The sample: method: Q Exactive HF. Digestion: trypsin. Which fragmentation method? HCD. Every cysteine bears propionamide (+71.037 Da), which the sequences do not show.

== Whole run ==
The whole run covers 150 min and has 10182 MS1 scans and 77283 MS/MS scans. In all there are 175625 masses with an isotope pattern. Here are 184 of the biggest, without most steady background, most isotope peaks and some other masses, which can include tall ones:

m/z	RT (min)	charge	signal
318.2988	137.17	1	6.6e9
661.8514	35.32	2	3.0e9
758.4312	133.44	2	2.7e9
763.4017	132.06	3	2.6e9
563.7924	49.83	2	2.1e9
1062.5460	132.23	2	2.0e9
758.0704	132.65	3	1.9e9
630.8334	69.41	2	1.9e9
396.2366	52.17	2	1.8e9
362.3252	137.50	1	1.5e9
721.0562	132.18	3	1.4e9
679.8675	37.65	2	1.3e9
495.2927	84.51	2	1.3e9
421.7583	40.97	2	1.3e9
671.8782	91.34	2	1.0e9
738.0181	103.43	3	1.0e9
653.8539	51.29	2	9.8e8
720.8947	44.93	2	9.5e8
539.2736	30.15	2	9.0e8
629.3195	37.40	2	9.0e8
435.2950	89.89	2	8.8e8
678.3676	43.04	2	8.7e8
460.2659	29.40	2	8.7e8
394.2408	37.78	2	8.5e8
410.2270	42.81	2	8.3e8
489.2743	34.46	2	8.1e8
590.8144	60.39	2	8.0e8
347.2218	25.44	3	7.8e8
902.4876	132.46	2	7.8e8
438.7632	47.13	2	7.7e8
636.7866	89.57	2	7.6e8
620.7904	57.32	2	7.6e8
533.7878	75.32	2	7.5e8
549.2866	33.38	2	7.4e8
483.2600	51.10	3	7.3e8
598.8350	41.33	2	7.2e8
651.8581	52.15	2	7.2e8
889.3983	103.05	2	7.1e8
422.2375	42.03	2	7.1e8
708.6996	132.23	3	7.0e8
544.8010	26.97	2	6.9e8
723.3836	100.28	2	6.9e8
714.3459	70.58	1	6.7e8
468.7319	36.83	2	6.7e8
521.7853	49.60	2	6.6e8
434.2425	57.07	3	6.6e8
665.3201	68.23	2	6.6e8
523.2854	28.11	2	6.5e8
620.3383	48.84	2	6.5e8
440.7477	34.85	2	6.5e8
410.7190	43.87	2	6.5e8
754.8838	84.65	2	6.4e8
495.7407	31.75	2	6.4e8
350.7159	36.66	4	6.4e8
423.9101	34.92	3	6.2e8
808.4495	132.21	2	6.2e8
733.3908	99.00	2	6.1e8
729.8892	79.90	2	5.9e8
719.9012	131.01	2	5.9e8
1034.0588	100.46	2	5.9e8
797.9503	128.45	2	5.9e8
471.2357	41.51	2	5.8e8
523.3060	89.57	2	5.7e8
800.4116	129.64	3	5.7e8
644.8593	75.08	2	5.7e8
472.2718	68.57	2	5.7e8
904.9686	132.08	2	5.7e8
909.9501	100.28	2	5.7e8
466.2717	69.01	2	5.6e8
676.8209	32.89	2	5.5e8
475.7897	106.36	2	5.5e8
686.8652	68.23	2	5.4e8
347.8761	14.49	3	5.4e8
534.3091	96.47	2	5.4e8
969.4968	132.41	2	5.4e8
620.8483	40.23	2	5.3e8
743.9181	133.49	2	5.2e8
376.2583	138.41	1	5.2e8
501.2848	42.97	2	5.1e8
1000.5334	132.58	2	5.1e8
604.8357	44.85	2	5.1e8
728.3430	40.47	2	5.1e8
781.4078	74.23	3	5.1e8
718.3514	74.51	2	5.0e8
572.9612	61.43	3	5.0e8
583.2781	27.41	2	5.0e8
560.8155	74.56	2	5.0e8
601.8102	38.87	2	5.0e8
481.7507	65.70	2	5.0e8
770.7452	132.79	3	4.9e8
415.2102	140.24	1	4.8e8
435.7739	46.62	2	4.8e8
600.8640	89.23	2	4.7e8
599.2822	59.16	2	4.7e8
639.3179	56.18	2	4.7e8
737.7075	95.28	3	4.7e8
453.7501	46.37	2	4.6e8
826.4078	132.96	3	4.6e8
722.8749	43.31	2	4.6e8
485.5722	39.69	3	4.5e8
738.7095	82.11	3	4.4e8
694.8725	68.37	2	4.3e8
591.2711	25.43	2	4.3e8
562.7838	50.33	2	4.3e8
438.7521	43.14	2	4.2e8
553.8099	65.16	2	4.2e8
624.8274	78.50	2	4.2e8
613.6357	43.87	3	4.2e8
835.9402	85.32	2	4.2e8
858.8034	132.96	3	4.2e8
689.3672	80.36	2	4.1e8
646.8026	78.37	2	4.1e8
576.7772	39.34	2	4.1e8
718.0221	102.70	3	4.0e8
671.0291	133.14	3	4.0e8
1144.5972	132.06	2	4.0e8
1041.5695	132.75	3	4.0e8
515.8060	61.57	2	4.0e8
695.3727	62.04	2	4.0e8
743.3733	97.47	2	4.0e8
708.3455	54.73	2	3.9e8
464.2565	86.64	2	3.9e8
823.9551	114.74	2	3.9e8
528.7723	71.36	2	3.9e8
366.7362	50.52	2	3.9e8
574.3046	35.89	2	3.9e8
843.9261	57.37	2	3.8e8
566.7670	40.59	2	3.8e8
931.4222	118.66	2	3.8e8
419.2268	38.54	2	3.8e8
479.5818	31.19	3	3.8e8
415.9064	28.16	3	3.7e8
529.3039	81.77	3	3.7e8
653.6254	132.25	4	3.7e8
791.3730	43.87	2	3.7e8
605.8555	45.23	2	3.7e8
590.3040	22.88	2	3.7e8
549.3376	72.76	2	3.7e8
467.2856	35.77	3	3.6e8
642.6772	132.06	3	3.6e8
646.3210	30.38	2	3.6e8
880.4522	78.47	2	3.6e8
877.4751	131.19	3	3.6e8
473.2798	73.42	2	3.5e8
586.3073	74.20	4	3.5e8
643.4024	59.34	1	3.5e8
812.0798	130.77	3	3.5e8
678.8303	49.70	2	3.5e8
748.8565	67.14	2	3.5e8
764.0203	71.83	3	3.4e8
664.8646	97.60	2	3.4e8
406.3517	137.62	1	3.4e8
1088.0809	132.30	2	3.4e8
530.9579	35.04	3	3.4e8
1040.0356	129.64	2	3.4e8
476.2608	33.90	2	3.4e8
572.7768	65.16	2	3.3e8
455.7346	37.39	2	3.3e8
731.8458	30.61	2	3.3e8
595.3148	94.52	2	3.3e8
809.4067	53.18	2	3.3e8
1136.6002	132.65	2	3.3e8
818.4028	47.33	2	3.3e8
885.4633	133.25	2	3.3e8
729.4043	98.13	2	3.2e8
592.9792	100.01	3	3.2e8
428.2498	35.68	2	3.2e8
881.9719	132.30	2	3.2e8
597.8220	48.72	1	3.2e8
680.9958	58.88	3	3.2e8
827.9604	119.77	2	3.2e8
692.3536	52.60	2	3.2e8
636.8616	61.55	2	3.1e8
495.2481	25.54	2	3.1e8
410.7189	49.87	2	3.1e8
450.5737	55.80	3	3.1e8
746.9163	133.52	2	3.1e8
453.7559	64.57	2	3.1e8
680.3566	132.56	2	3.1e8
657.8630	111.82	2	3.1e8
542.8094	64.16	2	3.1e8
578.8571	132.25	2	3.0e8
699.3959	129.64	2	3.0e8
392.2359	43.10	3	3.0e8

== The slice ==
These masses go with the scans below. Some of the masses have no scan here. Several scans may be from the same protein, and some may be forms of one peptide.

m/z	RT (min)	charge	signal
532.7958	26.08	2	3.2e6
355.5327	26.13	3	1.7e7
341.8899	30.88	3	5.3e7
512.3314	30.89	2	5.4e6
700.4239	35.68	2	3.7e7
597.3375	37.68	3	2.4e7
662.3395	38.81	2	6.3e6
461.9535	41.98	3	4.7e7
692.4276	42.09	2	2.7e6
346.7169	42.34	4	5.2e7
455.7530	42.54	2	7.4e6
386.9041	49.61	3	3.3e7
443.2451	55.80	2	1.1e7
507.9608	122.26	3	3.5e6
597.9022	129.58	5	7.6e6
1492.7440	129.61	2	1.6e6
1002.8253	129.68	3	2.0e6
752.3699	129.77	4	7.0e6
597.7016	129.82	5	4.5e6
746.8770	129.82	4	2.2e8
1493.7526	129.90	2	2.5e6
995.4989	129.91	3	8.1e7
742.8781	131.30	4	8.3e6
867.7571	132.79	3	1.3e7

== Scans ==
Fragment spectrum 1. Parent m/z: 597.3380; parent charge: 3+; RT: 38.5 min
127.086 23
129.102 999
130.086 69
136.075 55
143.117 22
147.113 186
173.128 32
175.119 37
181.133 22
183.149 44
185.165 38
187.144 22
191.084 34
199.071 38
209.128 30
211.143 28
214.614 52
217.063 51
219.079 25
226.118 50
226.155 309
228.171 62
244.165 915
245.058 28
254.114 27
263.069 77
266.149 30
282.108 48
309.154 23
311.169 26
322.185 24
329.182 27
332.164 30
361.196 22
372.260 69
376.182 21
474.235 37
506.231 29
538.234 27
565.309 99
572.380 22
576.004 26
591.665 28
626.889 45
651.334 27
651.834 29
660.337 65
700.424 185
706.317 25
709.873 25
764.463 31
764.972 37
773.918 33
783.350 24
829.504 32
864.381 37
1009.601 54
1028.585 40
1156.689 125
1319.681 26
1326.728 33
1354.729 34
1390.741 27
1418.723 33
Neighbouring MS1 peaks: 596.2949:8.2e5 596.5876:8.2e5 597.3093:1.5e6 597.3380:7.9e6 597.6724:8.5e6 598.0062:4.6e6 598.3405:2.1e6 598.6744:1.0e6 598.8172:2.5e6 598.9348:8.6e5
Ranking:
#1 M(ox)DKFGRP(ox)LLGATVKPK | low, 40%
Source protein: Ribulose bisphosphate carboxylase large chain (rbcL, G9FID8, Phaeocystis antarctica), if the peptide is right
Fragment annotation: y1-H2O at 129.102, y1-NH3 at 130.086, y1 at 147.113, b2-CH4SO at 199.071, y2-H2O at 226.155, int. VK at 228.171, y2 at 244.165, b2-H2O at 245.058, b2 at 263.069, int. GATV at 329.182, int. FGR at 361.196, y3 at 372.260, b6++ at 376.182, b4-CH4SO at 474.235, b4 at 538.234, y5 at 572.380, p-CH4SO+++ at 576.004, p-NH3+++ at 591.665, y12++ at 626.889, b12-H2O++ at 651.334, b12-NH3++ at 651.834, b12++ at 660.337, y7 at 700.424, b13++ at 709.873, y14++ at 764.463, b14++ at 773.918, b12 at 1319.681, a13 at 1390.741, b13 at 1418.723

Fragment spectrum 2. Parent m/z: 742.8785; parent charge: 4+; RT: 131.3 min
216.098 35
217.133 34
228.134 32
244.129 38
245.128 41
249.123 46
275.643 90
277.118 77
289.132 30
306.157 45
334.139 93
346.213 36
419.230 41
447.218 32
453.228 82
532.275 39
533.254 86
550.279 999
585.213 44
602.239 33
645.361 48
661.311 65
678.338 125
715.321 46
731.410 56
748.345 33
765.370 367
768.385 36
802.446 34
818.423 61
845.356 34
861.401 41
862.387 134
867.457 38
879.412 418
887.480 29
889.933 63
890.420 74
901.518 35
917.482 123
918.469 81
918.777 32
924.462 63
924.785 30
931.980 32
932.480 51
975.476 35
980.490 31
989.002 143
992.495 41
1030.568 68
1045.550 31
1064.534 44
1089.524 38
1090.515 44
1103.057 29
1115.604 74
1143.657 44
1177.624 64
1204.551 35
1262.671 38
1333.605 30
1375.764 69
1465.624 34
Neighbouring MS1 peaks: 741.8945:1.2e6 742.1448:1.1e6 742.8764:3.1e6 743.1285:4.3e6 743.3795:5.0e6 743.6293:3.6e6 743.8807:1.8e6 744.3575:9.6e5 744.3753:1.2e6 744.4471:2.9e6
Ranking:
#1 VVFEGLKGGLDFLKDDENINSQPFMR | very high, 99%
Source protein: Ribulose bisphosphate carboxylase large chain (rbcL, G9FID8, Phaeocystis antarctica)
Fragment annotation: int. SQ at 216.098, int. PF-CO at 217.133, int. NI at 228.134, int. KD at 244.129, int. PF at 245.128, int. FE-CO at 249.123, y4++ at 275.643, int. FE at 277.118, y2-NH3 at 289.132, y2 at 306.157, int. FEG at 334.139, b3 at 346.213, y3 at 453.228, b5 at 532.275, y4-NH3 at 533.254, y4 at 550.279, b6 at 645.361, y5-NH3 at 661.311, y5 at 678.338, y6-NH3 at 748.345, y6 at 765.370, y7-H2O at 861.401, y7-NH3 at 862.387, b16++ at 867.457, y7 at 879.412, b17++ at 931.980, b17++ iso1 at 932.480, y8-NH3 at 975.476, b18-NH3++ at 980.490, b18++ at 989.002, y8 at 992.495, b19++ at 1045.550, y9-NH3 at 1089.524, b11 at 1115.604, b12 at 1262.671, b13 at 1375.764, y12 at 1465.624

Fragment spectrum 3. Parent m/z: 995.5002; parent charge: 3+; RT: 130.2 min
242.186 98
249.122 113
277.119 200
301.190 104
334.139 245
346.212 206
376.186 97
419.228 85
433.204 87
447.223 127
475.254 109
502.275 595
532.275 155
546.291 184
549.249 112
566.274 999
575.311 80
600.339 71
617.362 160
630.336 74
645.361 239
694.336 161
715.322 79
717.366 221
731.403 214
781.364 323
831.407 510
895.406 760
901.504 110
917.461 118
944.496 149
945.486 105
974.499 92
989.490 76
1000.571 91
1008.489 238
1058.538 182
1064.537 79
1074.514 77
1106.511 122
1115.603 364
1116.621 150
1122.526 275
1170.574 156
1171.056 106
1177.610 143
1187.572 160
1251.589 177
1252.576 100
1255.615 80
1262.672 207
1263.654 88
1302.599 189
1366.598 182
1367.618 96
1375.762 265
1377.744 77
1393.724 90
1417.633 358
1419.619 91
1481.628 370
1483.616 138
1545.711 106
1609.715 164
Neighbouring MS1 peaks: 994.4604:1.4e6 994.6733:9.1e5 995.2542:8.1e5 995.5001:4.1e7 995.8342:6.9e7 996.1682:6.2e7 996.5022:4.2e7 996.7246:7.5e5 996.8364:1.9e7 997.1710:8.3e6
Relative to scan 2, this peptide measures about 15.99 Da heavier. Recurring here: that scan's b3, b5, b6, b11, b12 and b13. Moved by the same mass: that scan's y4 to 566.274, y5 to 694.336, y6 to 781.364, y7 to 895.406, y8 to 1008.489.
Ranking:
#1 VVFEGLKGGLDFLKDDENINSQPFM(ox)R | very high, 99%
Source protein: Ribulose bisphosphate carboxylase large chain (rbcL, G9FID8, Phaeocystis antarctica)
Fragment annotation: int. LK at 242.186, int. FE-CO at 249.122, int. FE at 277.119, int. FEG at 334.139, b3 at 346.212, int. VFE at 376.186, int. VFEG at 433.204, int. FEGL at 447.223, b4 at 475.254, y4-CH4SO at 502.275, b5 at 532.275, y4-NH3 at 549.249, y4 at 566.274, a6 at 617.362, y5-CH4SO at 630.336, b6 at 645.361, y5 at 694.336, y6-CH4SO at 717.366, y6 at 781.364, y7-CH4SO at 831.407, y7 at 895.406, y8-CH4SO at 944.496, p-H2O+++ at 989.490, b10 at 1000.571, y8 at 1008.489, y9-CH4SO at 1058.538, y19-CH4SO++ at 1074.514, y19++ at 1106.511, b11 at 1115.603, y9 at 1122.526, y20++ at 1170.574, y10-CH4SO at 1187.572, y10 at 1251.589, y22++ at 1255.615, b12 at 1262.672, y11-CH4SO at 1302.599, y11 at 1366.598, b13 at 1375.762, y12-CH4SO at 1417.633, y12 at 1481.628, y13 at 1609.715

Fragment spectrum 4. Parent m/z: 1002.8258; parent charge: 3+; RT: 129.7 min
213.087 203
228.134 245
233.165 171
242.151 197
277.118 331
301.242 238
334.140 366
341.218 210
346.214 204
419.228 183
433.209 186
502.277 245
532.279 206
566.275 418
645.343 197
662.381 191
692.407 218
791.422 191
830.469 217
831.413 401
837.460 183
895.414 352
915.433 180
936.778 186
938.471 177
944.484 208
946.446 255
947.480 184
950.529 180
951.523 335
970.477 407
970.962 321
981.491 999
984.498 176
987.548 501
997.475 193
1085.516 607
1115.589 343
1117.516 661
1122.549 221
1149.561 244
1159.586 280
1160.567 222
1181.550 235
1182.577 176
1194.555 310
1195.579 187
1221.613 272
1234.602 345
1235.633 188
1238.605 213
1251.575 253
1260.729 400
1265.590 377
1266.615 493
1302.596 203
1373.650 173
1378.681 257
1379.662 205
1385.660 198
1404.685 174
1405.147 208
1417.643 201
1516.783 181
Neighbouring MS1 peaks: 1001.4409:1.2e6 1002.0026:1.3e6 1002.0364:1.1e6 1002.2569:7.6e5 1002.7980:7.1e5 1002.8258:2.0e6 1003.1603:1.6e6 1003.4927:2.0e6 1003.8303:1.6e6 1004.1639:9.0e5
Ranking:
#1 VVFEGLKGGLDFLKDDENINSQPFM(ox)R plus a sodium ion in place of a proton (+21.982 Da), site not determined | very low, 35%
Source protein: Ribulose bisphosphate carboxylase large chain (rbcL, G9FID8, Phaeocystis antarctica), if the peptide is right
Fragment annotation: int. GGL at 228.134, int. FEG at 334.140, b3 at 346.214, int. VFEG at 433.209, y4-CH4SO at 502.277, b5 at 532.279, y4 at 566.275, b8 at 830.469, y7-CH4SO at 831.413, y7 at 895.414, y24+++ at 936.778, y15++ at 946.446, p-CH4SO+++ at 981.491, y19-CH4SO++ at 1085.516, b11 at 1115.589, y19++ at 1117.516, y9 at 1122.549, y20-CH4SO++ at 1149.561, y20++ at 1181.550, y10 at 1251.575, y22++ at 1266.615, y24++ at 1404.685

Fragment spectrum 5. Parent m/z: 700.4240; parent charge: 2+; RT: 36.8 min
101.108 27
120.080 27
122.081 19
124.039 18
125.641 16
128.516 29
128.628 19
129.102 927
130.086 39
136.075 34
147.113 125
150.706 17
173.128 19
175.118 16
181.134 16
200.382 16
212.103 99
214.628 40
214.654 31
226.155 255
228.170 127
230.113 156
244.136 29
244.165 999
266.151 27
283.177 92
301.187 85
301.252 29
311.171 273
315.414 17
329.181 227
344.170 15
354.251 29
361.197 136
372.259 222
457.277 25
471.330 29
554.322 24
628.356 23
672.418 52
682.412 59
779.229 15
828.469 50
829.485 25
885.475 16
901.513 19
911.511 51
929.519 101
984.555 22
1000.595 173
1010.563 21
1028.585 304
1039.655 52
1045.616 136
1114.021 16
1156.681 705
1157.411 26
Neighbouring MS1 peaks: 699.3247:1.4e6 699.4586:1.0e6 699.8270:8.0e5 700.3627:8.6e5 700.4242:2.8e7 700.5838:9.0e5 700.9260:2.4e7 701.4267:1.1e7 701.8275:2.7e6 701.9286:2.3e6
Ranking:
#1 FGRP(ox)LLGATVKPK | moderate, 70%
Source protein: Ribulose bisphosphate carboxylase large chain (rbcL, G9FID8, Phaeocystis antarctica), if the peptide is right
Fragment annotation: imm K at 101.108, imm F at 120.080, y1-H2O at 129.102, y1-NH3 at 130.086, y1 at 147.113, int. GAT-H2O at 212.103, y2-H2O at 226.155, int. VK at 228.170, int. GAT at 230.113, y2 at 244.165, int. GATV at 329.181, b3-NH3 at 344.170, y3-H2O at 354.251, b3 at 361.197, y3 at 372.259, y4 at 471.330, b8 at 828.469, b9-H2O at 911.511, b9 at 929.519, a10 at 1000.595, b10 at 1028.585, y10 at 1039.655, b11 at 1156.681

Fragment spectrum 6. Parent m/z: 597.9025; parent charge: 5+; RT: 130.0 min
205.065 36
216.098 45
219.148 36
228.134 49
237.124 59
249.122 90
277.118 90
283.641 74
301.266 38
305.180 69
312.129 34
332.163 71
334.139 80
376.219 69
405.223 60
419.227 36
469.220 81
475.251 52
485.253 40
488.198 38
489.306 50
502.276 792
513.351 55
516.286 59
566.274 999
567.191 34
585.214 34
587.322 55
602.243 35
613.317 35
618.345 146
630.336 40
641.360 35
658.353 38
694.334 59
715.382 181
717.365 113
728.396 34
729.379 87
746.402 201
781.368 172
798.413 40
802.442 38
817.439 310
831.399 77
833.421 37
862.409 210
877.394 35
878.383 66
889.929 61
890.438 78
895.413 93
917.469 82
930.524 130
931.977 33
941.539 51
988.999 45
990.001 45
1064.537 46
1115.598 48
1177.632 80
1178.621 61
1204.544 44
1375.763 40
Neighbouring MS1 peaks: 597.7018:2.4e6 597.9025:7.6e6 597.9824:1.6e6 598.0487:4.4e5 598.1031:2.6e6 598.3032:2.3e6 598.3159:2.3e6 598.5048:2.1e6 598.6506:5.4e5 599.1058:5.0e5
Ranking:
#1 VVFEGLKGGLDFLKDDENINSQPFM(ox)R at M+1 | high, 90%
Source protein: Ribulose bisphosphate carboxylase large chain (rbcL, G9FID8, Phaeocystis antarctica)
Fragment annotation: int. GGL at 228.134, y4++ at 283.641, int. FEG at 334.139, y3-CH4SO at 405.223, y3 at 469.220, b4 at 475.251, int. KDDE at 488.198, y4-CH4SO at 502.276, y4 at 566.274, y5-CH4SO at 630.336, y5 at 694.334, y6-CH4SO at 717.365, y6 at 781.368, y7-H2O at 877.394, y7-NH3 at 878.383, y7 at 895.413, b17++ at 931.977, b18++ at 988.999, b11 at 1115.598, b13 at 1375.763

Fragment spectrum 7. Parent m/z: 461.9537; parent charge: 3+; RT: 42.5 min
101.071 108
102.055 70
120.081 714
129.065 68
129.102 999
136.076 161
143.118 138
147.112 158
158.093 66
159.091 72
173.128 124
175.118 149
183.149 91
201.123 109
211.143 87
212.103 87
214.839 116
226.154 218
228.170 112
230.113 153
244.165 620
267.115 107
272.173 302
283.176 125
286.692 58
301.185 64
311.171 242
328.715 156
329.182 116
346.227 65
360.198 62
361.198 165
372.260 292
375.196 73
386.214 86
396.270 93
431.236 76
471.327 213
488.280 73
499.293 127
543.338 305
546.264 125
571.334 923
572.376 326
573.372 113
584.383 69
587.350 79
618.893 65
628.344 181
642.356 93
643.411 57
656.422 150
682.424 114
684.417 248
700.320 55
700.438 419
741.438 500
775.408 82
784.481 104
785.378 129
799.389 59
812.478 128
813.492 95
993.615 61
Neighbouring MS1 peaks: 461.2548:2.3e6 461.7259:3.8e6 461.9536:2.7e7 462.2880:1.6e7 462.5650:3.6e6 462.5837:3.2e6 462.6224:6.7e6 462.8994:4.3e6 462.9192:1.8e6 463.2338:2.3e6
Ranking:
#1 FGRPLLGATVKPK | very high, 99%
Source protein: Ribulose bisphosphate carboxylase large chain (rbcL, G9FID8, Phaeocystis antarctica)
Fragment annotation: int. GA-CO at 101.071, imm F at 120.081, int. GA at 129.065, y1-H2O at 129.102, y1 at 147.112, int. TV-CO at 173.128, int. PL-CO at 183.149, int. TV at 201.123, int. PL at 211.143, int. GAT-H2O at 212.103, y2-H2O at 226.154, int. VK at 228.170, int. GAT at 230.113, y2 at 244.165, y5++ at 286.692, int. GATV at 329.182, b3 at 361.198, y3 at 372.260, y4 at 471.327, a5 at 543.338, b5 at 571.334, y5 at 572.376, y12++ at 618.893, y6 at 643.411, a6 at 656.422, y7-H2O at 682.424, b6 at 684.417, y7 at 700.438, b7 at 741.438, a8 at 784.481, b8 at 812.478

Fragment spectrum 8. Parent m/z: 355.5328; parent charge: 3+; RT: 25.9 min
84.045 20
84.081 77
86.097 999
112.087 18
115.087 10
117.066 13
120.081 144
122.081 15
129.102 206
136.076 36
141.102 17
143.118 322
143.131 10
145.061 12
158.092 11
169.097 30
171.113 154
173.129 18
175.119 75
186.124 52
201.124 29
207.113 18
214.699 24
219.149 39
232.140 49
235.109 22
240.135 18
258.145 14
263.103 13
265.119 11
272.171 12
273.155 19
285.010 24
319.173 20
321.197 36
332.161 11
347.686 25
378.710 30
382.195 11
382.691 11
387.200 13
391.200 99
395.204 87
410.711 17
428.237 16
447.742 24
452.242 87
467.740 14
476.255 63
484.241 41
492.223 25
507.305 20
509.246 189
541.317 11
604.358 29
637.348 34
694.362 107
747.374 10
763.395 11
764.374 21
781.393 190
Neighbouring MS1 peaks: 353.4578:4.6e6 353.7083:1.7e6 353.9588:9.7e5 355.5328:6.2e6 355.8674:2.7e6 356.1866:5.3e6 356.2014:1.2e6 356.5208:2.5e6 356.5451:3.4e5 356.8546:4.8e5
Ranking:
#1 LGLSGKNYGR | very high, 99%
Source protein: Ribulose bisphosphate carboxylase large chain (rbcL, G9FID8, Phaeocystis antarctica)
Fragment annotation: imm K-NH3 at 84.081, imm L/I at 86.097, imm R-NH3 at 112.087, int. SG-CO at 117.066, imm Y at 136.076, a2 at 143.118, int. SG at 145.061, y1-NH3 at 158.092, b2 at 171.113, int. LS-CO at 173.129, y1 at 175.119, int. GK at 186.124, int. LS at 201.124, y2 at 232.140, int. GLS-H2O at 240.135, int. GLS at 258.145, int. SGK at 273.155, y5++ at 319.173, y6++ at 347.686, y7-H2O++ at 382.195, y7-NH3++ at 382.691, int. SGKN at 387.200, y7++ at 391.200, y3 at 395.204, y8++ at 447.742, y9-NH3++ at 467.740, y9++ at 476.255, y4-NH3 at 492.223, y4 at 509.246, y6 at 694.362, y7-NH3 at 764.374, y7 at 781.393

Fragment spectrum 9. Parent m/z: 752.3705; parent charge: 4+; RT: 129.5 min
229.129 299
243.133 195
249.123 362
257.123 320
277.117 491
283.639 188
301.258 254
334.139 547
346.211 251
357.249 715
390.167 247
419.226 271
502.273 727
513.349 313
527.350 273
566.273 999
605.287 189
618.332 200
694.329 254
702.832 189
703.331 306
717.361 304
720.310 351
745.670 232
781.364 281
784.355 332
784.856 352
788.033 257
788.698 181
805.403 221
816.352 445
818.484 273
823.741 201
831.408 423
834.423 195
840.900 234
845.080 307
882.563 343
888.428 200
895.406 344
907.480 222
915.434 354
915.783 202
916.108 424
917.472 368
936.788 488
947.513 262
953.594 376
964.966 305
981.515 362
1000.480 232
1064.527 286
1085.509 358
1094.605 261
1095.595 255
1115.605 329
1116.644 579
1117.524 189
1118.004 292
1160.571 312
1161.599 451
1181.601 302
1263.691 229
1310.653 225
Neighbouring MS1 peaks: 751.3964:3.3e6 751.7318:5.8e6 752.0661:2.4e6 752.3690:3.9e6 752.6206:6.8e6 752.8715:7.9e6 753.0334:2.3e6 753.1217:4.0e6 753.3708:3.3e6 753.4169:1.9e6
Ranking:
#1 VVFEGLKGGLDFLKDDENINSQPFM(ox)R and a sodium ion in place of a proton (+21.982 Da), position not fixed by the fragments | very low, 35%
Source protein: Ribulose bisphosphate carboxylase large chain (rbcL, G9FID8, Phaeocystis antarctica), if the peptide is right
Fragment annotation: y4++ at 283.639, b3 at 346.211, y4-CH4SO at 502.273, y4 at 566.273, y5 at 694.329, y24++++ at 702.832, y6-CH4SO at 717.361, y6 at 781.364, y13-CH4SO++ at 784.355, y13-CH4SO++ iso1 at 784.856, y20+++ at 788.033, y13++ at 816.352, y7-CH4SO at 831.408, y7 at 895.406, y24+++ at 936.788, y19-CH4SO++ at 1085.509, b11 at 1115.605, y19++ at 1117.524

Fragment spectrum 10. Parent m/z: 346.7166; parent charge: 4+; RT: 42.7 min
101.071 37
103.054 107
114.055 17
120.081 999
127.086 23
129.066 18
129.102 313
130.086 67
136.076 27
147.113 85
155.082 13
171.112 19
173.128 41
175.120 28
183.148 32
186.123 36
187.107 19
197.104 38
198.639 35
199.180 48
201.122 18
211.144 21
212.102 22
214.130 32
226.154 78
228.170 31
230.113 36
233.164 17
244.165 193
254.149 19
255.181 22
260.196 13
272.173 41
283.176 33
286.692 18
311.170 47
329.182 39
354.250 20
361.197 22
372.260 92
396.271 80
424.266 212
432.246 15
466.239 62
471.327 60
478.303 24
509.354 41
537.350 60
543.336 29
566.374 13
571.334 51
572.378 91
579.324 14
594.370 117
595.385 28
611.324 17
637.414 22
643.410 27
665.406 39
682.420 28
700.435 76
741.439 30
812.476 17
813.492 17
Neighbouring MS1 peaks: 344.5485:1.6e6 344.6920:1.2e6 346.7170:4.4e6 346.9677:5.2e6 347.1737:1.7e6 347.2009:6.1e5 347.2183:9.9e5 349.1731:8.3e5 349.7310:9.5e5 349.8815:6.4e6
The same neutral mass as scan 7, at another charge and at about the same time. Recurring here: that scan's y1, y2, y3, y4, y5, y5++, y6 and y7.
Ranking:
#1 FGRPLLGATVKPK | very high, 99%
Source protein: Ribulose bisphosphate carboxylase large chain (rbcL, G9FID8, Phaeocystis antarctica)
Fragment annotation: int. GA-CO at 101.071, imm F at 120.081, int. GA at 129.066, y1-H2O at 129.102, y1-NH3 at 130.086, y1 at 147.113, int. LG at 171.112, int. TV-CO at 173.128, int. PL-CO at 183.148, int. TV at 201.122, int. PL at 211.144, int. GAT-H2O at 212.102, int. GR at 214.130, y2-H2O at 226.154, int. VK at 228.170, int. GAT at 230.113, y2 at 244.165, y5++ at 286.692, int. GATV at 329.182, y3-H2O at 354.250, b3 at 361.197, y3 at 372.260, int. GRPL at 424.266, y4 at 471.327, a5 at 543.336, b5 at 571.334, y5 at 572.378, y6 at 643.410, y7-H2O at 682.420, y7 at 700.435, b7 at 741.439, b8 at 812.476

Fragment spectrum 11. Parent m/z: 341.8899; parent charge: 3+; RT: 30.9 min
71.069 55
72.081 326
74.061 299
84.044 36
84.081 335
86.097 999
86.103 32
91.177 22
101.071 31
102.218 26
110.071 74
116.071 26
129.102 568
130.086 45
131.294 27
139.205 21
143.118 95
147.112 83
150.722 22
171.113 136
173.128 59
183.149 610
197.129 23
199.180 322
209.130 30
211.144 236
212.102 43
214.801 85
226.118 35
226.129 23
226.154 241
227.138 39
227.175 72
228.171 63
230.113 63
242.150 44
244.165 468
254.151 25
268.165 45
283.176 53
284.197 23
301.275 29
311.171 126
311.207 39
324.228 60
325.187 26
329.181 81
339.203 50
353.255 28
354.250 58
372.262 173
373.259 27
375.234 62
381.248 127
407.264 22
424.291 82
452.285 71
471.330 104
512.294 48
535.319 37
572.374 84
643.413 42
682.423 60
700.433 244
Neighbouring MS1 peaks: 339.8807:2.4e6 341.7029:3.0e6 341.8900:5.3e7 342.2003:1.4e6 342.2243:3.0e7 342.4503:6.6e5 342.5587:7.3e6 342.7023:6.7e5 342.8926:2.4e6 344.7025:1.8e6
Compared with scan 10, this peptide measures about 360.19 Da lighter. The peaks in common include scan 10's y1, y2, y3, y4, y5, y6 and y7. Moved by the same mass: that scan's b5 to 211.144 (b2 here), b7 to 381.248 (b4 here), b8 to 452.285 (b5 here).
Ranking:
#1 PLLGATVKPK | very high, 99%
Source protein: Ribulose bisphosphate carboxylase large chain (rbcL, G9FID8, Phaeocystis antarctica)
Fragment annotation: imm V at 72.081, y1++ at 74.061, imm K-NH3 at 84.081, imm L/I at 86.097, y1-H2O at 129.102, y1-NH3 at 130.086, int. LG-CO at 143.118, y1 at 147.112, int. LG at 171.113, a2 at 183.149, int. LL-CO at 199.180, b2 at 211.144, int. GAT-H2O at 212.102, y2-H2O at 226.154, y2-NH3 at 227.138, int. LL at 227.175, int. VK at 228.171, int. GAT at 230.113, int. LGA at 242.150, y2 at 244.165, int. LLG at 284.197, b3 at 324.228, int. GATV at 329.181, a4 at 353.255, y3-H2O at 354.250, y3 at 372.262, b4 at 381.248, y8++ at 407.264, a5 at 424.291, b5 at 452.285, y4 at 471.330, b6-H2O at 535.319, y5 at 572.374, y6 at 643.413, y7-H2O at 682.423, y7 at 700.433

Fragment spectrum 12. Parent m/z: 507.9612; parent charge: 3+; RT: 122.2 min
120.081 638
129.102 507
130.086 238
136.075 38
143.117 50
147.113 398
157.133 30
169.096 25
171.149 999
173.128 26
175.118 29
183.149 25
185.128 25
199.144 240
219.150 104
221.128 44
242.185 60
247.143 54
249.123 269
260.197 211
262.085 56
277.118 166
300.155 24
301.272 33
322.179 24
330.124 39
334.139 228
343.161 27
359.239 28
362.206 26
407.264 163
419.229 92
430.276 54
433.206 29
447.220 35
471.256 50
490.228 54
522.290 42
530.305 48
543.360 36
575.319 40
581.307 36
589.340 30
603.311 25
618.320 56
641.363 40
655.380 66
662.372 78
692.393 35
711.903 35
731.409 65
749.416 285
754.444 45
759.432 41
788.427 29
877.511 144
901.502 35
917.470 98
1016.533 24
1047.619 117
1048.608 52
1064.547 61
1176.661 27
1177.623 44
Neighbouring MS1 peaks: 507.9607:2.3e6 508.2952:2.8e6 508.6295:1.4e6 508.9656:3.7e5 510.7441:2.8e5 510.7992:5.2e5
Ranking:
#1 VVFEGLKGGLDFLK | very high, 99%
Source protein: Ribulose bisphosphate carboxylase large chain (rbcL, G9FID8, Phaeocystis antarctica)
Fragment annotation: imm F at 120.081, y1-H2O at 129.102, y1-NH3 at 130.086, y1 at 147.113, a2 at 171.149, b2 at 199.144, int. VF-CO at 219.150, y2-H2O at 242.185, int. VF at 247.143, int. FE-CO at 249.123, y2 at 260.197, int. FE at 277.118, int. EGL at 300.155, int. FEG at 334.139, int. GGLD at 343.161, y3 at 407.264, int. VFEG at 433.206, int. FEGL at 447.220, y4 at 522.290, y12++ at 662.372, y6 at 692.393, y13++ at 711.903, y7-H2O at 731.409, y7 at 749.416, y8 at 877.511, y10 at 1047.619, y11 at 1176.661

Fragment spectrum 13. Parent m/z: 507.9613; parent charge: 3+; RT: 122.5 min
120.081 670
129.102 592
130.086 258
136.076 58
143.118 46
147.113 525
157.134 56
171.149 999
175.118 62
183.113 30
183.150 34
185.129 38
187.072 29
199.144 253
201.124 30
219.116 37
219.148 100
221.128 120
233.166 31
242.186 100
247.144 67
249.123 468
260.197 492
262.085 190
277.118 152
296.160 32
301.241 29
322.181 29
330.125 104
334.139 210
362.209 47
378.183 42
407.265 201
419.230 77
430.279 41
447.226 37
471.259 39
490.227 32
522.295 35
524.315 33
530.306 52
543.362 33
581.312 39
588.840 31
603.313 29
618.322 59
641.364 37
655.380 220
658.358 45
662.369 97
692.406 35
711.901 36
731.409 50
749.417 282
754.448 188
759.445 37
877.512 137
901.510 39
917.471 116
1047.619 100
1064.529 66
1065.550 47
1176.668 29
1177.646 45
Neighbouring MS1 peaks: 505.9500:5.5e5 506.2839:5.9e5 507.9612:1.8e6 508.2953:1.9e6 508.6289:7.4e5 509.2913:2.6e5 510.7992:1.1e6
Same precursor as scan 12 and at about the same time. Shared peaks include that scan's y4, y6, y7, y8, y10, y11, y12++ and y13++.
Ranking:
#1 VVFEGLKGGLDFLK | very high, 99%
Source protein: Ribulose bisphosphate carboxylase large chain (rbcL, G9FID8, Phaeocystis antarctica)
Fragment annotation: imm F at 120.081, y1-H2O at 129.102, y1-NH3 at 130.086, y1 at 147.113, a2 at 171.149, int. EG at 187.072, b2 at 199.144, int. VF-CO at 219.148, y2-H2O at 242.186, int. VF at 247.144, int. FE-CO at 249.123, y2 at 260.197, int. FE at 277.118, int. FEG at 334.139, y3 at 407.265, int. FEGL at 447.226, y4 at 522.295, y10++ at 524.315, y11++ at 588.840, y12++ at 662.369, y6 at 692.406, y13++ at 711.901, y7-H2O at 731.409, y7 at 749.417, y8 at 877.512, y10 at 1047.619, y11 at 1176.668

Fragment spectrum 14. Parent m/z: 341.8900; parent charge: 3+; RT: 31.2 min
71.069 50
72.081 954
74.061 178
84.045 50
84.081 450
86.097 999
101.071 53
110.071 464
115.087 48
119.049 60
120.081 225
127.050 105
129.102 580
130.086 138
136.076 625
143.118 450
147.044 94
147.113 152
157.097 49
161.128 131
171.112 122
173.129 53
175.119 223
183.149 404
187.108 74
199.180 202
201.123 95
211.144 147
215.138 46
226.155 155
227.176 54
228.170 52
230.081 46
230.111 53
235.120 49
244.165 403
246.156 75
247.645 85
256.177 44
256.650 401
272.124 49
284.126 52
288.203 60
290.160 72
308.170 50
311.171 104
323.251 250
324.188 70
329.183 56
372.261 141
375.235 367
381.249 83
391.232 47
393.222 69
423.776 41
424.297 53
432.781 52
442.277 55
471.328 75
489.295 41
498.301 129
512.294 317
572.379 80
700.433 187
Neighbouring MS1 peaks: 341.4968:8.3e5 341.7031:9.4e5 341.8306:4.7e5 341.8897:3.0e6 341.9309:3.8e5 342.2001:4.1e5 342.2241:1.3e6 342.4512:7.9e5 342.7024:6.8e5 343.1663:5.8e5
Same precursor as scan 11 and at about the same time. The peaks in common include scan 11's b4, y1, y1++, y2, y3, y4, y5 and y7.
Ranking:
#1 PLLGATVKPK | very high, 99%
Source protein: Ribulose bisphosphate carboxylase large chain (rbcL, G9FID8, Phaeocystis antarctica)
Fragment annotation: imm V at 72.081, y1++ at 74.061, imm K-NH3 at 84.081, imm L/I at 86.097, y1-H2O at 129.102, y1-NH3 at 130.086, y1 at 147.113, a2 at 183.149, b2 at 211.144, y2-H2O at 226.155, y2 at 244.165, int. GATV at 329.183, y3 at 372.261, b4 at 381.249, y4 at 471.328, y5 at 572.379, y7 at 700.433

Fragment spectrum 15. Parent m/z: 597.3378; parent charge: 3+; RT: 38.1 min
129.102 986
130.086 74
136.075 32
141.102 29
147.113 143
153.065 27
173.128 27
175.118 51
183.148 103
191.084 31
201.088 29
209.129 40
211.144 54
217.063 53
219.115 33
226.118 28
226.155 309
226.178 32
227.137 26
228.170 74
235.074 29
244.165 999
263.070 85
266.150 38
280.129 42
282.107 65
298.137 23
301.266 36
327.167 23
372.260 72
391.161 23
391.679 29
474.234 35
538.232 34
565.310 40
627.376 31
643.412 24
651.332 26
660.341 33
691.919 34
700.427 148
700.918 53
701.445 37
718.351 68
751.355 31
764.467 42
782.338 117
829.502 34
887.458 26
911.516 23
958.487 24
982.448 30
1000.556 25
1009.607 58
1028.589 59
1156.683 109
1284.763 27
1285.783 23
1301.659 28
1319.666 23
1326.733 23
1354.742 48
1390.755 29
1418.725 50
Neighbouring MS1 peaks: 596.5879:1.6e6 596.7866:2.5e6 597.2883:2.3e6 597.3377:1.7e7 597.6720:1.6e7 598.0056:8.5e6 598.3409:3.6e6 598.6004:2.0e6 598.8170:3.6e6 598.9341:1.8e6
Against scan 7, the neutral mass is about 406.15 Da heavier. The peaks in common include that scan's y1, y2, y3, y6 and y7.
Ranking:
#1 M(ox)DKFGRP(ox)LLGATVKPK | low, 55%
Source protein: Ribulose bisphosphate carboxylase large chain (rbcL, G9FID8, Phaeocystis antarctica), if the peptide is right
Fragment annotation: y1-H2O at 129.102, y1-NH3 at 130.086, y1 at 147.113, y2-H2O at 226.155, y2-NH3 at 227.137, a2 at 235.074, y2 at 244.165, b2 at 263.070, b3-CH4SO at 327.167, y3 at 372.260, b3 at 391.161, b4-CH4SO at 474.234, b4 at 538.232, y6 at 643.412, b12-H2O++ at 651.332, b12++ at 660.341, y7 at 700.427, b6 at 751.355, y14++ at 764.467, b12-H2O at 1301.659, b12 at 1319.666, b13-CH4SO at 1354.742

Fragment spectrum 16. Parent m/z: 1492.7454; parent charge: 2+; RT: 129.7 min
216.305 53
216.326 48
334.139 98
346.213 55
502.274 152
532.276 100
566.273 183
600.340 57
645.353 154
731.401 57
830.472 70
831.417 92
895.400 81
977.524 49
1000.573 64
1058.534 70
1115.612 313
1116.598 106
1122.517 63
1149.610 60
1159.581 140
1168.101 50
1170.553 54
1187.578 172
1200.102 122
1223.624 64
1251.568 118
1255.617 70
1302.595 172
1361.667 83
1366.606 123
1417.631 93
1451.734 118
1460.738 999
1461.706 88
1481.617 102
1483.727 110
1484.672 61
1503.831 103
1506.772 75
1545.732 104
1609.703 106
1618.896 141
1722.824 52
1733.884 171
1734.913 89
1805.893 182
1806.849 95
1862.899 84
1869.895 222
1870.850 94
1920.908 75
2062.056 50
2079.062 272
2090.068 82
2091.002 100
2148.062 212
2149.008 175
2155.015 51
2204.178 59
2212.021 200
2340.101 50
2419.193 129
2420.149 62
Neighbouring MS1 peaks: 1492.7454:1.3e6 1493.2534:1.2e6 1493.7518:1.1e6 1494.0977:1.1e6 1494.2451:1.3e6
The same neutral mass as scan 3, at another charge. Shared peaks include scan 3's y7, y9, y10, y11, y12, y13, y20++ and y22++.
Ranking:
#1 VVFEGLKGGLDFLKDDENINSQPFM(ox)R | very high, 99%
Source protein: Ribulose bisphosphate carboxylase large chain (rbcL, G9FID8, Phaeocystis antarctica)
Fragment annotation: int. FEG at 334.139, b3 at 346.213, y4-CH4SO at 502.274, b5 at 532.276, y4 at 566.273, b6 at 645.353, b8 at 830.472, y7 at 895.400, b10 at 1000.573, y9-CH4SO at 1058.534, b11 at 1115.612, y9 at 1122.517, y20++ at 1170.553, y10-CH4SO at 1187.578, y10 at 1251.568, y22++ at 1255.617, y11-CH4SO at 1302.595, y11 at 1366.606, y12-CH4SO at 1417.631, p-CH4SO++ at 1460.738, y12 at 1481.617, p-H2O++ at 1483.727, b14 at 1503.831, y13 at 1609.703, b15 at 1618.896, y14 at 1722.824, b16 at 1733.884, y15 at 1869.895, y16-CH4SO at 1920.908, b19 at 2090.068, y18-CH4SO at 2091.002, y18 at 2155.015, y19 at 2212.021, y20 at 2340.101, b22 at 2419.193

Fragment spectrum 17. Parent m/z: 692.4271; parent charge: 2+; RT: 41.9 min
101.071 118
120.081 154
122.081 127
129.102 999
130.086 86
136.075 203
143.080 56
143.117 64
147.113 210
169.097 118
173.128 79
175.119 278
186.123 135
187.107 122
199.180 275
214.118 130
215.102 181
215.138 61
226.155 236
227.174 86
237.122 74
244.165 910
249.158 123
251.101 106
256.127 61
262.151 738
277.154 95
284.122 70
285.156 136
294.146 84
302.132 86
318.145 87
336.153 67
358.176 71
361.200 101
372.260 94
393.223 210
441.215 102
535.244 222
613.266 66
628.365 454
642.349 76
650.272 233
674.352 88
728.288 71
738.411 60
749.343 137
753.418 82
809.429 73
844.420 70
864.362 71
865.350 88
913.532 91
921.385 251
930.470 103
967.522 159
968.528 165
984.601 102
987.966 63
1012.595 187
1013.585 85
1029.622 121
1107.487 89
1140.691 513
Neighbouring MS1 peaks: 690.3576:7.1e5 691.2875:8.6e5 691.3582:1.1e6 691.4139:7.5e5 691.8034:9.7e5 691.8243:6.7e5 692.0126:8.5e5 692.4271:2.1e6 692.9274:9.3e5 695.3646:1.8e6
The same neutral mass as scan 7, in a different charge state. Shared peaks include scan 7's b3, y1, y2 and y3.
Ranking:
#1 FGRPLLGATVKPK | high, 90%
Source protein: Ribulose bisphosphate carboxylase large chain (rbcL, G9FID8, Phaeocystis antarctica)
Fragment annotation: imm F at 120.081, y1-H2O at 129.102, y1-NH3 at 130.086, y1 at 147.113, y2-H2O at 226.155, y2 at 244.165, b3 at 361.200, y3 at 372.260, b9 at 913.532, a10 at 984.601, b10 at 1012.595, b11 at 1140.691

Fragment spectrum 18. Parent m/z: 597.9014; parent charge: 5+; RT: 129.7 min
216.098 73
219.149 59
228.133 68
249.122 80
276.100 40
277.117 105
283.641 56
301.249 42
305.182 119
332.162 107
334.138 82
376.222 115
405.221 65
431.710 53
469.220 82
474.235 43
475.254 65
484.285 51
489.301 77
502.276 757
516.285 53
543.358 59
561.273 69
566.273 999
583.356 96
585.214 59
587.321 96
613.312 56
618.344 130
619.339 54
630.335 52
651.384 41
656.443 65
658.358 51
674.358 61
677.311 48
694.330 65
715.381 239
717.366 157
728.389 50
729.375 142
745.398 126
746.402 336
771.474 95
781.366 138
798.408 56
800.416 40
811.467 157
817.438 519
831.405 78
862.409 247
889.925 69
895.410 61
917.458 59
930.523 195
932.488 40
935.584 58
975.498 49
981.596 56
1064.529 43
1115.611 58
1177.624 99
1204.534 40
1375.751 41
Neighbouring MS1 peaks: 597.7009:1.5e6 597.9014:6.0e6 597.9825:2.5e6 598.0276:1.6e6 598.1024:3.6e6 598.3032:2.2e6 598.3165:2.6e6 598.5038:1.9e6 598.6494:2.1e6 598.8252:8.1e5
Ranking:
#1 VVFEGLKGGLDFLKDDEN(deam)INSQPFM(ox)R | low, 45%
#2 VVFEGLKGGLDFLKDDENINSQPFM(ox)R at M+1 | low, 40%
The extra dalton could be deamidation or an isotope peak.
Source protein: Ribulose bisphosphate carboxylase large chain (rbcL, G9FID8, Phaeocystis antarctica)
Fragment annotation (top candidate): int. GGL at 228.133, y4++ at 283.641, int. FEG at 334.138, y3-CH4SO at 405.221, y3 at 469.220, b4 at 475.254, y4-CH4SO at 502.276, y4 at 566.273, y5-CH4SO at 630.335, y5-NH3 at 677.311, y5 at 694.330, y6-CH4SO at 717.366, y6 at 781.366, y7-CH4SO at 831.405, y14++ at 862.409, y7 at 895.410, b11 at 1115.611, b13 at 1375.751

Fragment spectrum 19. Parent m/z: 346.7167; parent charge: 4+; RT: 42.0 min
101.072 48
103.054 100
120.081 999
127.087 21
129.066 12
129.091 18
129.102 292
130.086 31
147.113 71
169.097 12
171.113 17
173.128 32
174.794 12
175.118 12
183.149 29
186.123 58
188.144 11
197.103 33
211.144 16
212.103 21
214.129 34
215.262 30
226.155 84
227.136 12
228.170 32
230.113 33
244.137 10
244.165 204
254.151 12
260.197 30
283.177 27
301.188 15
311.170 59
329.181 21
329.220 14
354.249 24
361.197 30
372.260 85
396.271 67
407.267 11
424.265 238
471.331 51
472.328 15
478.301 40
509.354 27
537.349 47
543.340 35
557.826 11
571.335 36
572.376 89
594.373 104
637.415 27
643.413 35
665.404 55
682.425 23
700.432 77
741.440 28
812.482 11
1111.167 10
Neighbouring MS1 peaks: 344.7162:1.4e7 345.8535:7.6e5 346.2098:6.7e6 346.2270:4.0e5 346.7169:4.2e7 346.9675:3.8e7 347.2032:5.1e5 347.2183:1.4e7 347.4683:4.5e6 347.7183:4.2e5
The same precursor as scan 10. The peaks in common include that scan's b8, y1, y2, y3, y4, y5, y6 and y7.
Ranking:
#1 FGRPLLGATVKPK | very high, 99%
Source protein: Ribulose bisphosphate carboxylase large chain (rbcL, G9FID8, Phaeocystis antarctica)
Fragment annotation: int. GA-CO at 101.072, imm F at 120.081, int. GA at 129.066, y1-H2O at 129.102, y1-NH3 at 130.086, y1 at 147.113, int. LG at 171.113, int. PL-CO at 183.149, int. PL at 211.144, int. GAT-H2O at 212.103, int. GR at 214.129, y2-H2O at 226.155, y2-NH3 at 227.136, int. VK at 228.170, int. GAT at 230.113, y2 at 244.165, int. GATV at 329.181, int. TVK at 329.220, y3-H2O at 354.249, b3 at 361.197, y3 at 372.260, y8++ at 407.267, int. GRPL at 424.265, y4 at 471.331, a5 at 543.340, b5 at 571.335, y5 at 572.376, y6 at 643.413, y7-H2O at 682.425, y7 at 700.432, b7 at 741.440, b8 at 812.482

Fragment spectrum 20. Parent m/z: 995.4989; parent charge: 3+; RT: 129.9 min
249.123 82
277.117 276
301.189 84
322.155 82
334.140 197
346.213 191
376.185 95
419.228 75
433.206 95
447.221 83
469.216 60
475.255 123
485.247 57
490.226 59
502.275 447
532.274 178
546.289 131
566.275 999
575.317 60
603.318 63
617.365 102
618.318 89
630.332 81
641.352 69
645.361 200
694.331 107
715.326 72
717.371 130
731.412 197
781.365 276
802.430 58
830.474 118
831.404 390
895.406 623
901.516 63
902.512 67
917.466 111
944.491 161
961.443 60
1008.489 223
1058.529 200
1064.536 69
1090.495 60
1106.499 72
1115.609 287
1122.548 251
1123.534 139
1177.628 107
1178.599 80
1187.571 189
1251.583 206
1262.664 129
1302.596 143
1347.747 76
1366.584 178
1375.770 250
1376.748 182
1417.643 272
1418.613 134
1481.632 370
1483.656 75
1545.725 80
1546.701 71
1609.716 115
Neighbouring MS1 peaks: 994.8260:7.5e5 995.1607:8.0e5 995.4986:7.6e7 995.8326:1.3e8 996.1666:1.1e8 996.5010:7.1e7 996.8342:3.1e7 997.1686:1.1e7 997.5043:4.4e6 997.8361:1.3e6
Same neutral mass as scan 16, in a different charge state and at about the same time. Recurring here: that scan's b8, b11, y4, y7, y10, y11, y12 and y13.
Ranking:
#1 VVFEGLKGGLDFLKDDENINSQPFM(ox)R | very high, 99%
Source protein: Ribulose bisphosphate carboxylase large chain (rbcL, G9FID8, Phaeocystis antarctica)
Fragment annotation: int. FE-CO at 249.123, int. FE at 277.117, y2 at 322.155, int. FEG at 334.140, b3 at 346.213, int. VFE at 376.185, int. VFEG at 433.206, int. FEGL at 447.221, y3 at 469.216, b4 at 475.255, y4-CH4SO at 502.275, b5 at 532.274, y4 at 566.275, a6 at 617.365, y5-CH4SO at 630.332, b6 at 645.361, y5 at 694.331, y6-CH4SO at 717.371, y6 at 781.365, b8 at 830.474, y7-CH4SO at 831.404, y7 at 895.406, y8-CH4SO at 944.491, y8 at 1008.489, y19++ at 1106.499, b11 at 1115.609, y9 at 1122.548, y10-CH4SO at 1187.571, y10 at 1251.583, b12 at 1262.664, y11 at 1366.584, b13 at 1375.770, y12 at 1481.632, y13-CH4SO at 1545.725, y13 at 1609.716

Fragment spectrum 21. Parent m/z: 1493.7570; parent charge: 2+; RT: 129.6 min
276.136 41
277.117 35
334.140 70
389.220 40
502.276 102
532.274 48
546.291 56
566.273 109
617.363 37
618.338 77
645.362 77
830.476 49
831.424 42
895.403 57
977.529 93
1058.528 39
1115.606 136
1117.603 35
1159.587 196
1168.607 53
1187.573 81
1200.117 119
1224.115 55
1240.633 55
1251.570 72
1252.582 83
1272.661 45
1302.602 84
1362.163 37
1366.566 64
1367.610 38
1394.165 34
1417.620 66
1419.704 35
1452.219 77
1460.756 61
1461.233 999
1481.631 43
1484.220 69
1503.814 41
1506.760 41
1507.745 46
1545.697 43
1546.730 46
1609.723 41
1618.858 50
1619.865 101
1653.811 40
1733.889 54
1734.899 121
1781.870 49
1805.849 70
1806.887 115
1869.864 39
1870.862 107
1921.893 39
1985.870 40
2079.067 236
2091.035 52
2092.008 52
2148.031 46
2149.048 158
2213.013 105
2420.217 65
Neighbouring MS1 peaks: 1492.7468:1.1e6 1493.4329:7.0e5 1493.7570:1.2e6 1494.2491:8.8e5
Ranking:
#1 VVFEGLKGGLDFLKDDENINSQPFM(ox)R at M+2 | moderate, 80%
#2 VVFEGLKGGLDFLKDDENINSQP(ox)FMR at M+2 | very low, 5%
Positional isomers that this scan does not fully resolve.
Source protein: Ribulose bisphosphate carboxylase large chain (rbcL, G9FID8, Phaeocystis antarctica)
Fragment annotation (top candidate): y4-CH4SO at 502.276, b5 at 532.274, y4 at 566.273, a6 at 617.363, b6 at 645.362, b8 at 830.476, y7 at 895.403, y9-CH4SO at 1058.528, b11 at 1115.606, y10-CH4SO at 1187.573, y10 at 1251.570, y10 iso1 at 1252.582, y11-CH4SO at 1302.602, y12-CH4SO at 1417.620, y12 at 1481.631, p-NH3++ at 1484.220, y13 at 1609.723, b15 at 1618.858, b15 iso1 at 1619.865, b16 at 1733.889, b16 iso1 at 1734.899, y15 at 1869.864, y15 iso1 at 1870.862, y19-CH4SO at 2148.031, y19-CH4SO iso1 at 2149.048

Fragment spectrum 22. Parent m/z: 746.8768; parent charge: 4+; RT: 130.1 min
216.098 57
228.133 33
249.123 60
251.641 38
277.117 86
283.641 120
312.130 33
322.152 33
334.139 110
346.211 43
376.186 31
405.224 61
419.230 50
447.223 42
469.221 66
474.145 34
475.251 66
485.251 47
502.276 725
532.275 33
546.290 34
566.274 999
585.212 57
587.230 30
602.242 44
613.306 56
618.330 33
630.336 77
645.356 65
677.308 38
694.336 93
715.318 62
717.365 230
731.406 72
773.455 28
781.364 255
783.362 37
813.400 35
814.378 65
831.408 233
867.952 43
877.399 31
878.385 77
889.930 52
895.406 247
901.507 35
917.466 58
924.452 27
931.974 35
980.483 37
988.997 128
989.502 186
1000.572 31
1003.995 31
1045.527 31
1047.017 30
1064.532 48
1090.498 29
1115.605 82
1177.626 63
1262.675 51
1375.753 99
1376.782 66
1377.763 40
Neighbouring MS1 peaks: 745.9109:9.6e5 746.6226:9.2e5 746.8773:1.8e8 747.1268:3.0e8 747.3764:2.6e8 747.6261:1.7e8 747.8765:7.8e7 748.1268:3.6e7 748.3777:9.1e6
The same neutral mass as scan 3, at another charge and at about the same time. The peaks in common include that scan's b10, b11, b12, b13, y4, y5, y6 and y7.
Ranking:
#1 VVFEGLKGGLDFLKDDENINSQPFM(ox)R | very high, 99%
Source protein: Ribulose bisphosphate carboxylase large chain (rbcL, G9FID8, Phaeocystis antarctica)
Fragment annotation: int. SQ at 216.098, int. NI at 228.133, int. FE-CO at 249.123, y4-CH4SO++ at 251.641, int. FE at 277.117, y4++ at 283.641, y2 at 322.152, int. FEG at 334.139, b3 at 346.211, int. VFE at 376.186, y3-CH4SO at 405.224, int. FEGL at 447.223, y3 at 469.221, int. DDEN at 474.145, b4 at 475.251, y4-CH4SO at 502.276, b5 at 532.275, y4 at 566.274, y5-CH4SO at 630.336, b6 at 645.356, y5-NH3 at 677.308, y5 at 694.336, y6-CH4SO at 717.365, b7 at 773.455, y6 at 781.364, y7-CH4SO at 831.408, y7-H2O at 877.399, y7-NH3 at 878.385, y7 at 895.406, b17++ at 931.974, b18-NH3++ at 980.483, b18++ at 988.997, b18++ iso1 at 989.502, b10 at 1000.572, b11 at 1115.605, b12 at 1262.675, b13 at 1375.753

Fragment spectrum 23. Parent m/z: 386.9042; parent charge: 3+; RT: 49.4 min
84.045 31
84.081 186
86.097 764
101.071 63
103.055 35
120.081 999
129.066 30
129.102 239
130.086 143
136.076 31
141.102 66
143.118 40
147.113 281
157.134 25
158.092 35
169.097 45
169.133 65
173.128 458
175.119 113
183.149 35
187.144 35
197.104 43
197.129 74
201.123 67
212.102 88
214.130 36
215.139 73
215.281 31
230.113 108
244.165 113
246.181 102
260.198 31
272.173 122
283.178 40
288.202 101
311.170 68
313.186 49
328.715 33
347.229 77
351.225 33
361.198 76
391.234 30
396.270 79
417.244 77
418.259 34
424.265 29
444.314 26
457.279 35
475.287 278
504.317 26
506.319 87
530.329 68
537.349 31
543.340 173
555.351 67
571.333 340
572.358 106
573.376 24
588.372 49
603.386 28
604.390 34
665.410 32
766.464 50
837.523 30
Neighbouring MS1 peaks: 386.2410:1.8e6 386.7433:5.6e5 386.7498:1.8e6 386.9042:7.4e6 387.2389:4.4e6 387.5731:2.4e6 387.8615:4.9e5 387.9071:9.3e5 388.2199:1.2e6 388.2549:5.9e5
Relative to scan 10, the neutral mass is about 225.15 Da lighter. The peaks in common include scan 10's b3, b5 and y1. Moved by the same mass: scan 10's y4 to 246.181 (y2 here), y5 to 347.229 (y3 here), y6 to 418.259 (y4 here), y7 to 475.287 (y5 here).
Ranking:
#1 FGRPLLGATVK | very high, 99%
Source protein: Ribulose bisphosphate carboxylase large chain (rbcL, G9FID8, Phaeocystis antarctica)
Fragment annotation: imm K-NH3 at 84.081, imm L/I at 86.097, int. GA-CO at 101.071, imm F at 120.081, int. GA at 129.066, y1-H2O at 129.102, y1-NH3 at 130.086, y1 at 147.113, y4-NH3++ at 201.123, int. GAT-H2O at 212.102, int. GR at 214.130, int. GAT at 230.113, y2 at 246.181, y3 at 347.229, b3 at 361.198, y4 at 418.259, int. GRPL at 424.265, y5-H2O at 457.279, y5 at 475.287, y10++ at 506.319, a5 at 543.340, b5 at 571.333, y6 at 588.372

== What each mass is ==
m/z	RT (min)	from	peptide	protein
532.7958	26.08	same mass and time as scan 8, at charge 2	LGLSGKNYGR	rbcL
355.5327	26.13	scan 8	LGLSGKNYGR	rbcL
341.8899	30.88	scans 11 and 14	PLLGATVKPK	rbcL
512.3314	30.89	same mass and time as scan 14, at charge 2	PLLGATVKPK	rbcL
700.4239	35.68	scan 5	FGRP(ox)LLGATVKPK (uncertain)	rbcL, if the peptide is right
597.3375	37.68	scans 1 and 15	M(ox)DKFGRP(ox)LLGATVKPK (uncertain)	rbcL, if the peptide is right
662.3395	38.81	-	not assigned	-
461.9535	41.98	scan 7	FGRPLLGATVKPK	rbcL
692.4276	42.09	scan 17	FGRPLLGATVKPK	rbcL
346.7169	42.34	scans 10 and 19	FGRPLLGATVKPK	rbcL
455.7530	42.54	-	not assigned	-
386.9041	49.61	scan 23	FGRPLLGATVK	rbcL
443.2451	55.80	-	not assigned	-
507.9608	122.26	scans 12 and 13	VVFEGLKGGLDFLK	rbcL
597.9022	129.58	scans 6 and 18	VVFEGLKGGLDFLKDDENINSQPFM(ox)R at M+1	rbcL
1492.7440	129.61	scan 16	VVFEGLKGGLDFLKDDENINSQPFM(ox)R	rbcL
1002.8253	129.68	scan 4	VVFEGLKGGLDFLKDDENINSQPFM(ox)R, carrying a sodium ion in place of a proton (+21.982 Da) at an undetermined site (only a guess)	rbcL, if the peptide is right
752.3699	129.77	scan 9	VVFEGLKGGLDFLKDDENINSQPFM(ox)R, carrying a sodium ion in place of a proton (+21.982 Da) at an undetermined site (only a guess)	rbcL, if the peptide is right
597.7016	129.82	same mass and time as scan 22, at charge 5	VVFEGLKGGLDFLKDDENINSQPFM(ox)R	rbcL
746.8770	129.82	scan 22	VVFEGLKGGLDFLKDDENINSQPFM(ox)R	rbcL
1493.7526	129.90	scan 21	VVFEGLKGGLDFLKDDENINSQPFM(ox)R at M+2 (site uncertain)	rbcL
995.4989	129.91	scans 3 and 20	VVFEGLKGGLDFLKDDENINSQPFM(ox)R	rbcL
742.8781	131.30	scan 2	VVFEGLKGGLDFLKDDENINSQPFMR	rbcL
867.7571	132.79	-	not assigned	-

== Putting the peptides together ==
- Scans 2, 3, 6, 7, 8, 10, 11, 12, 13, 14, 16, 17, 18, 19, 20, 21, 22 and 23: 6 peptides of Ribulose bisphosphate carboxylase large chain (rbcL, G9FID8, Phaeocystis antarctica). These scans cover residues 169-217 of its 488 residues. Scans 1, 4, 5, 9 and 15 may belong here too.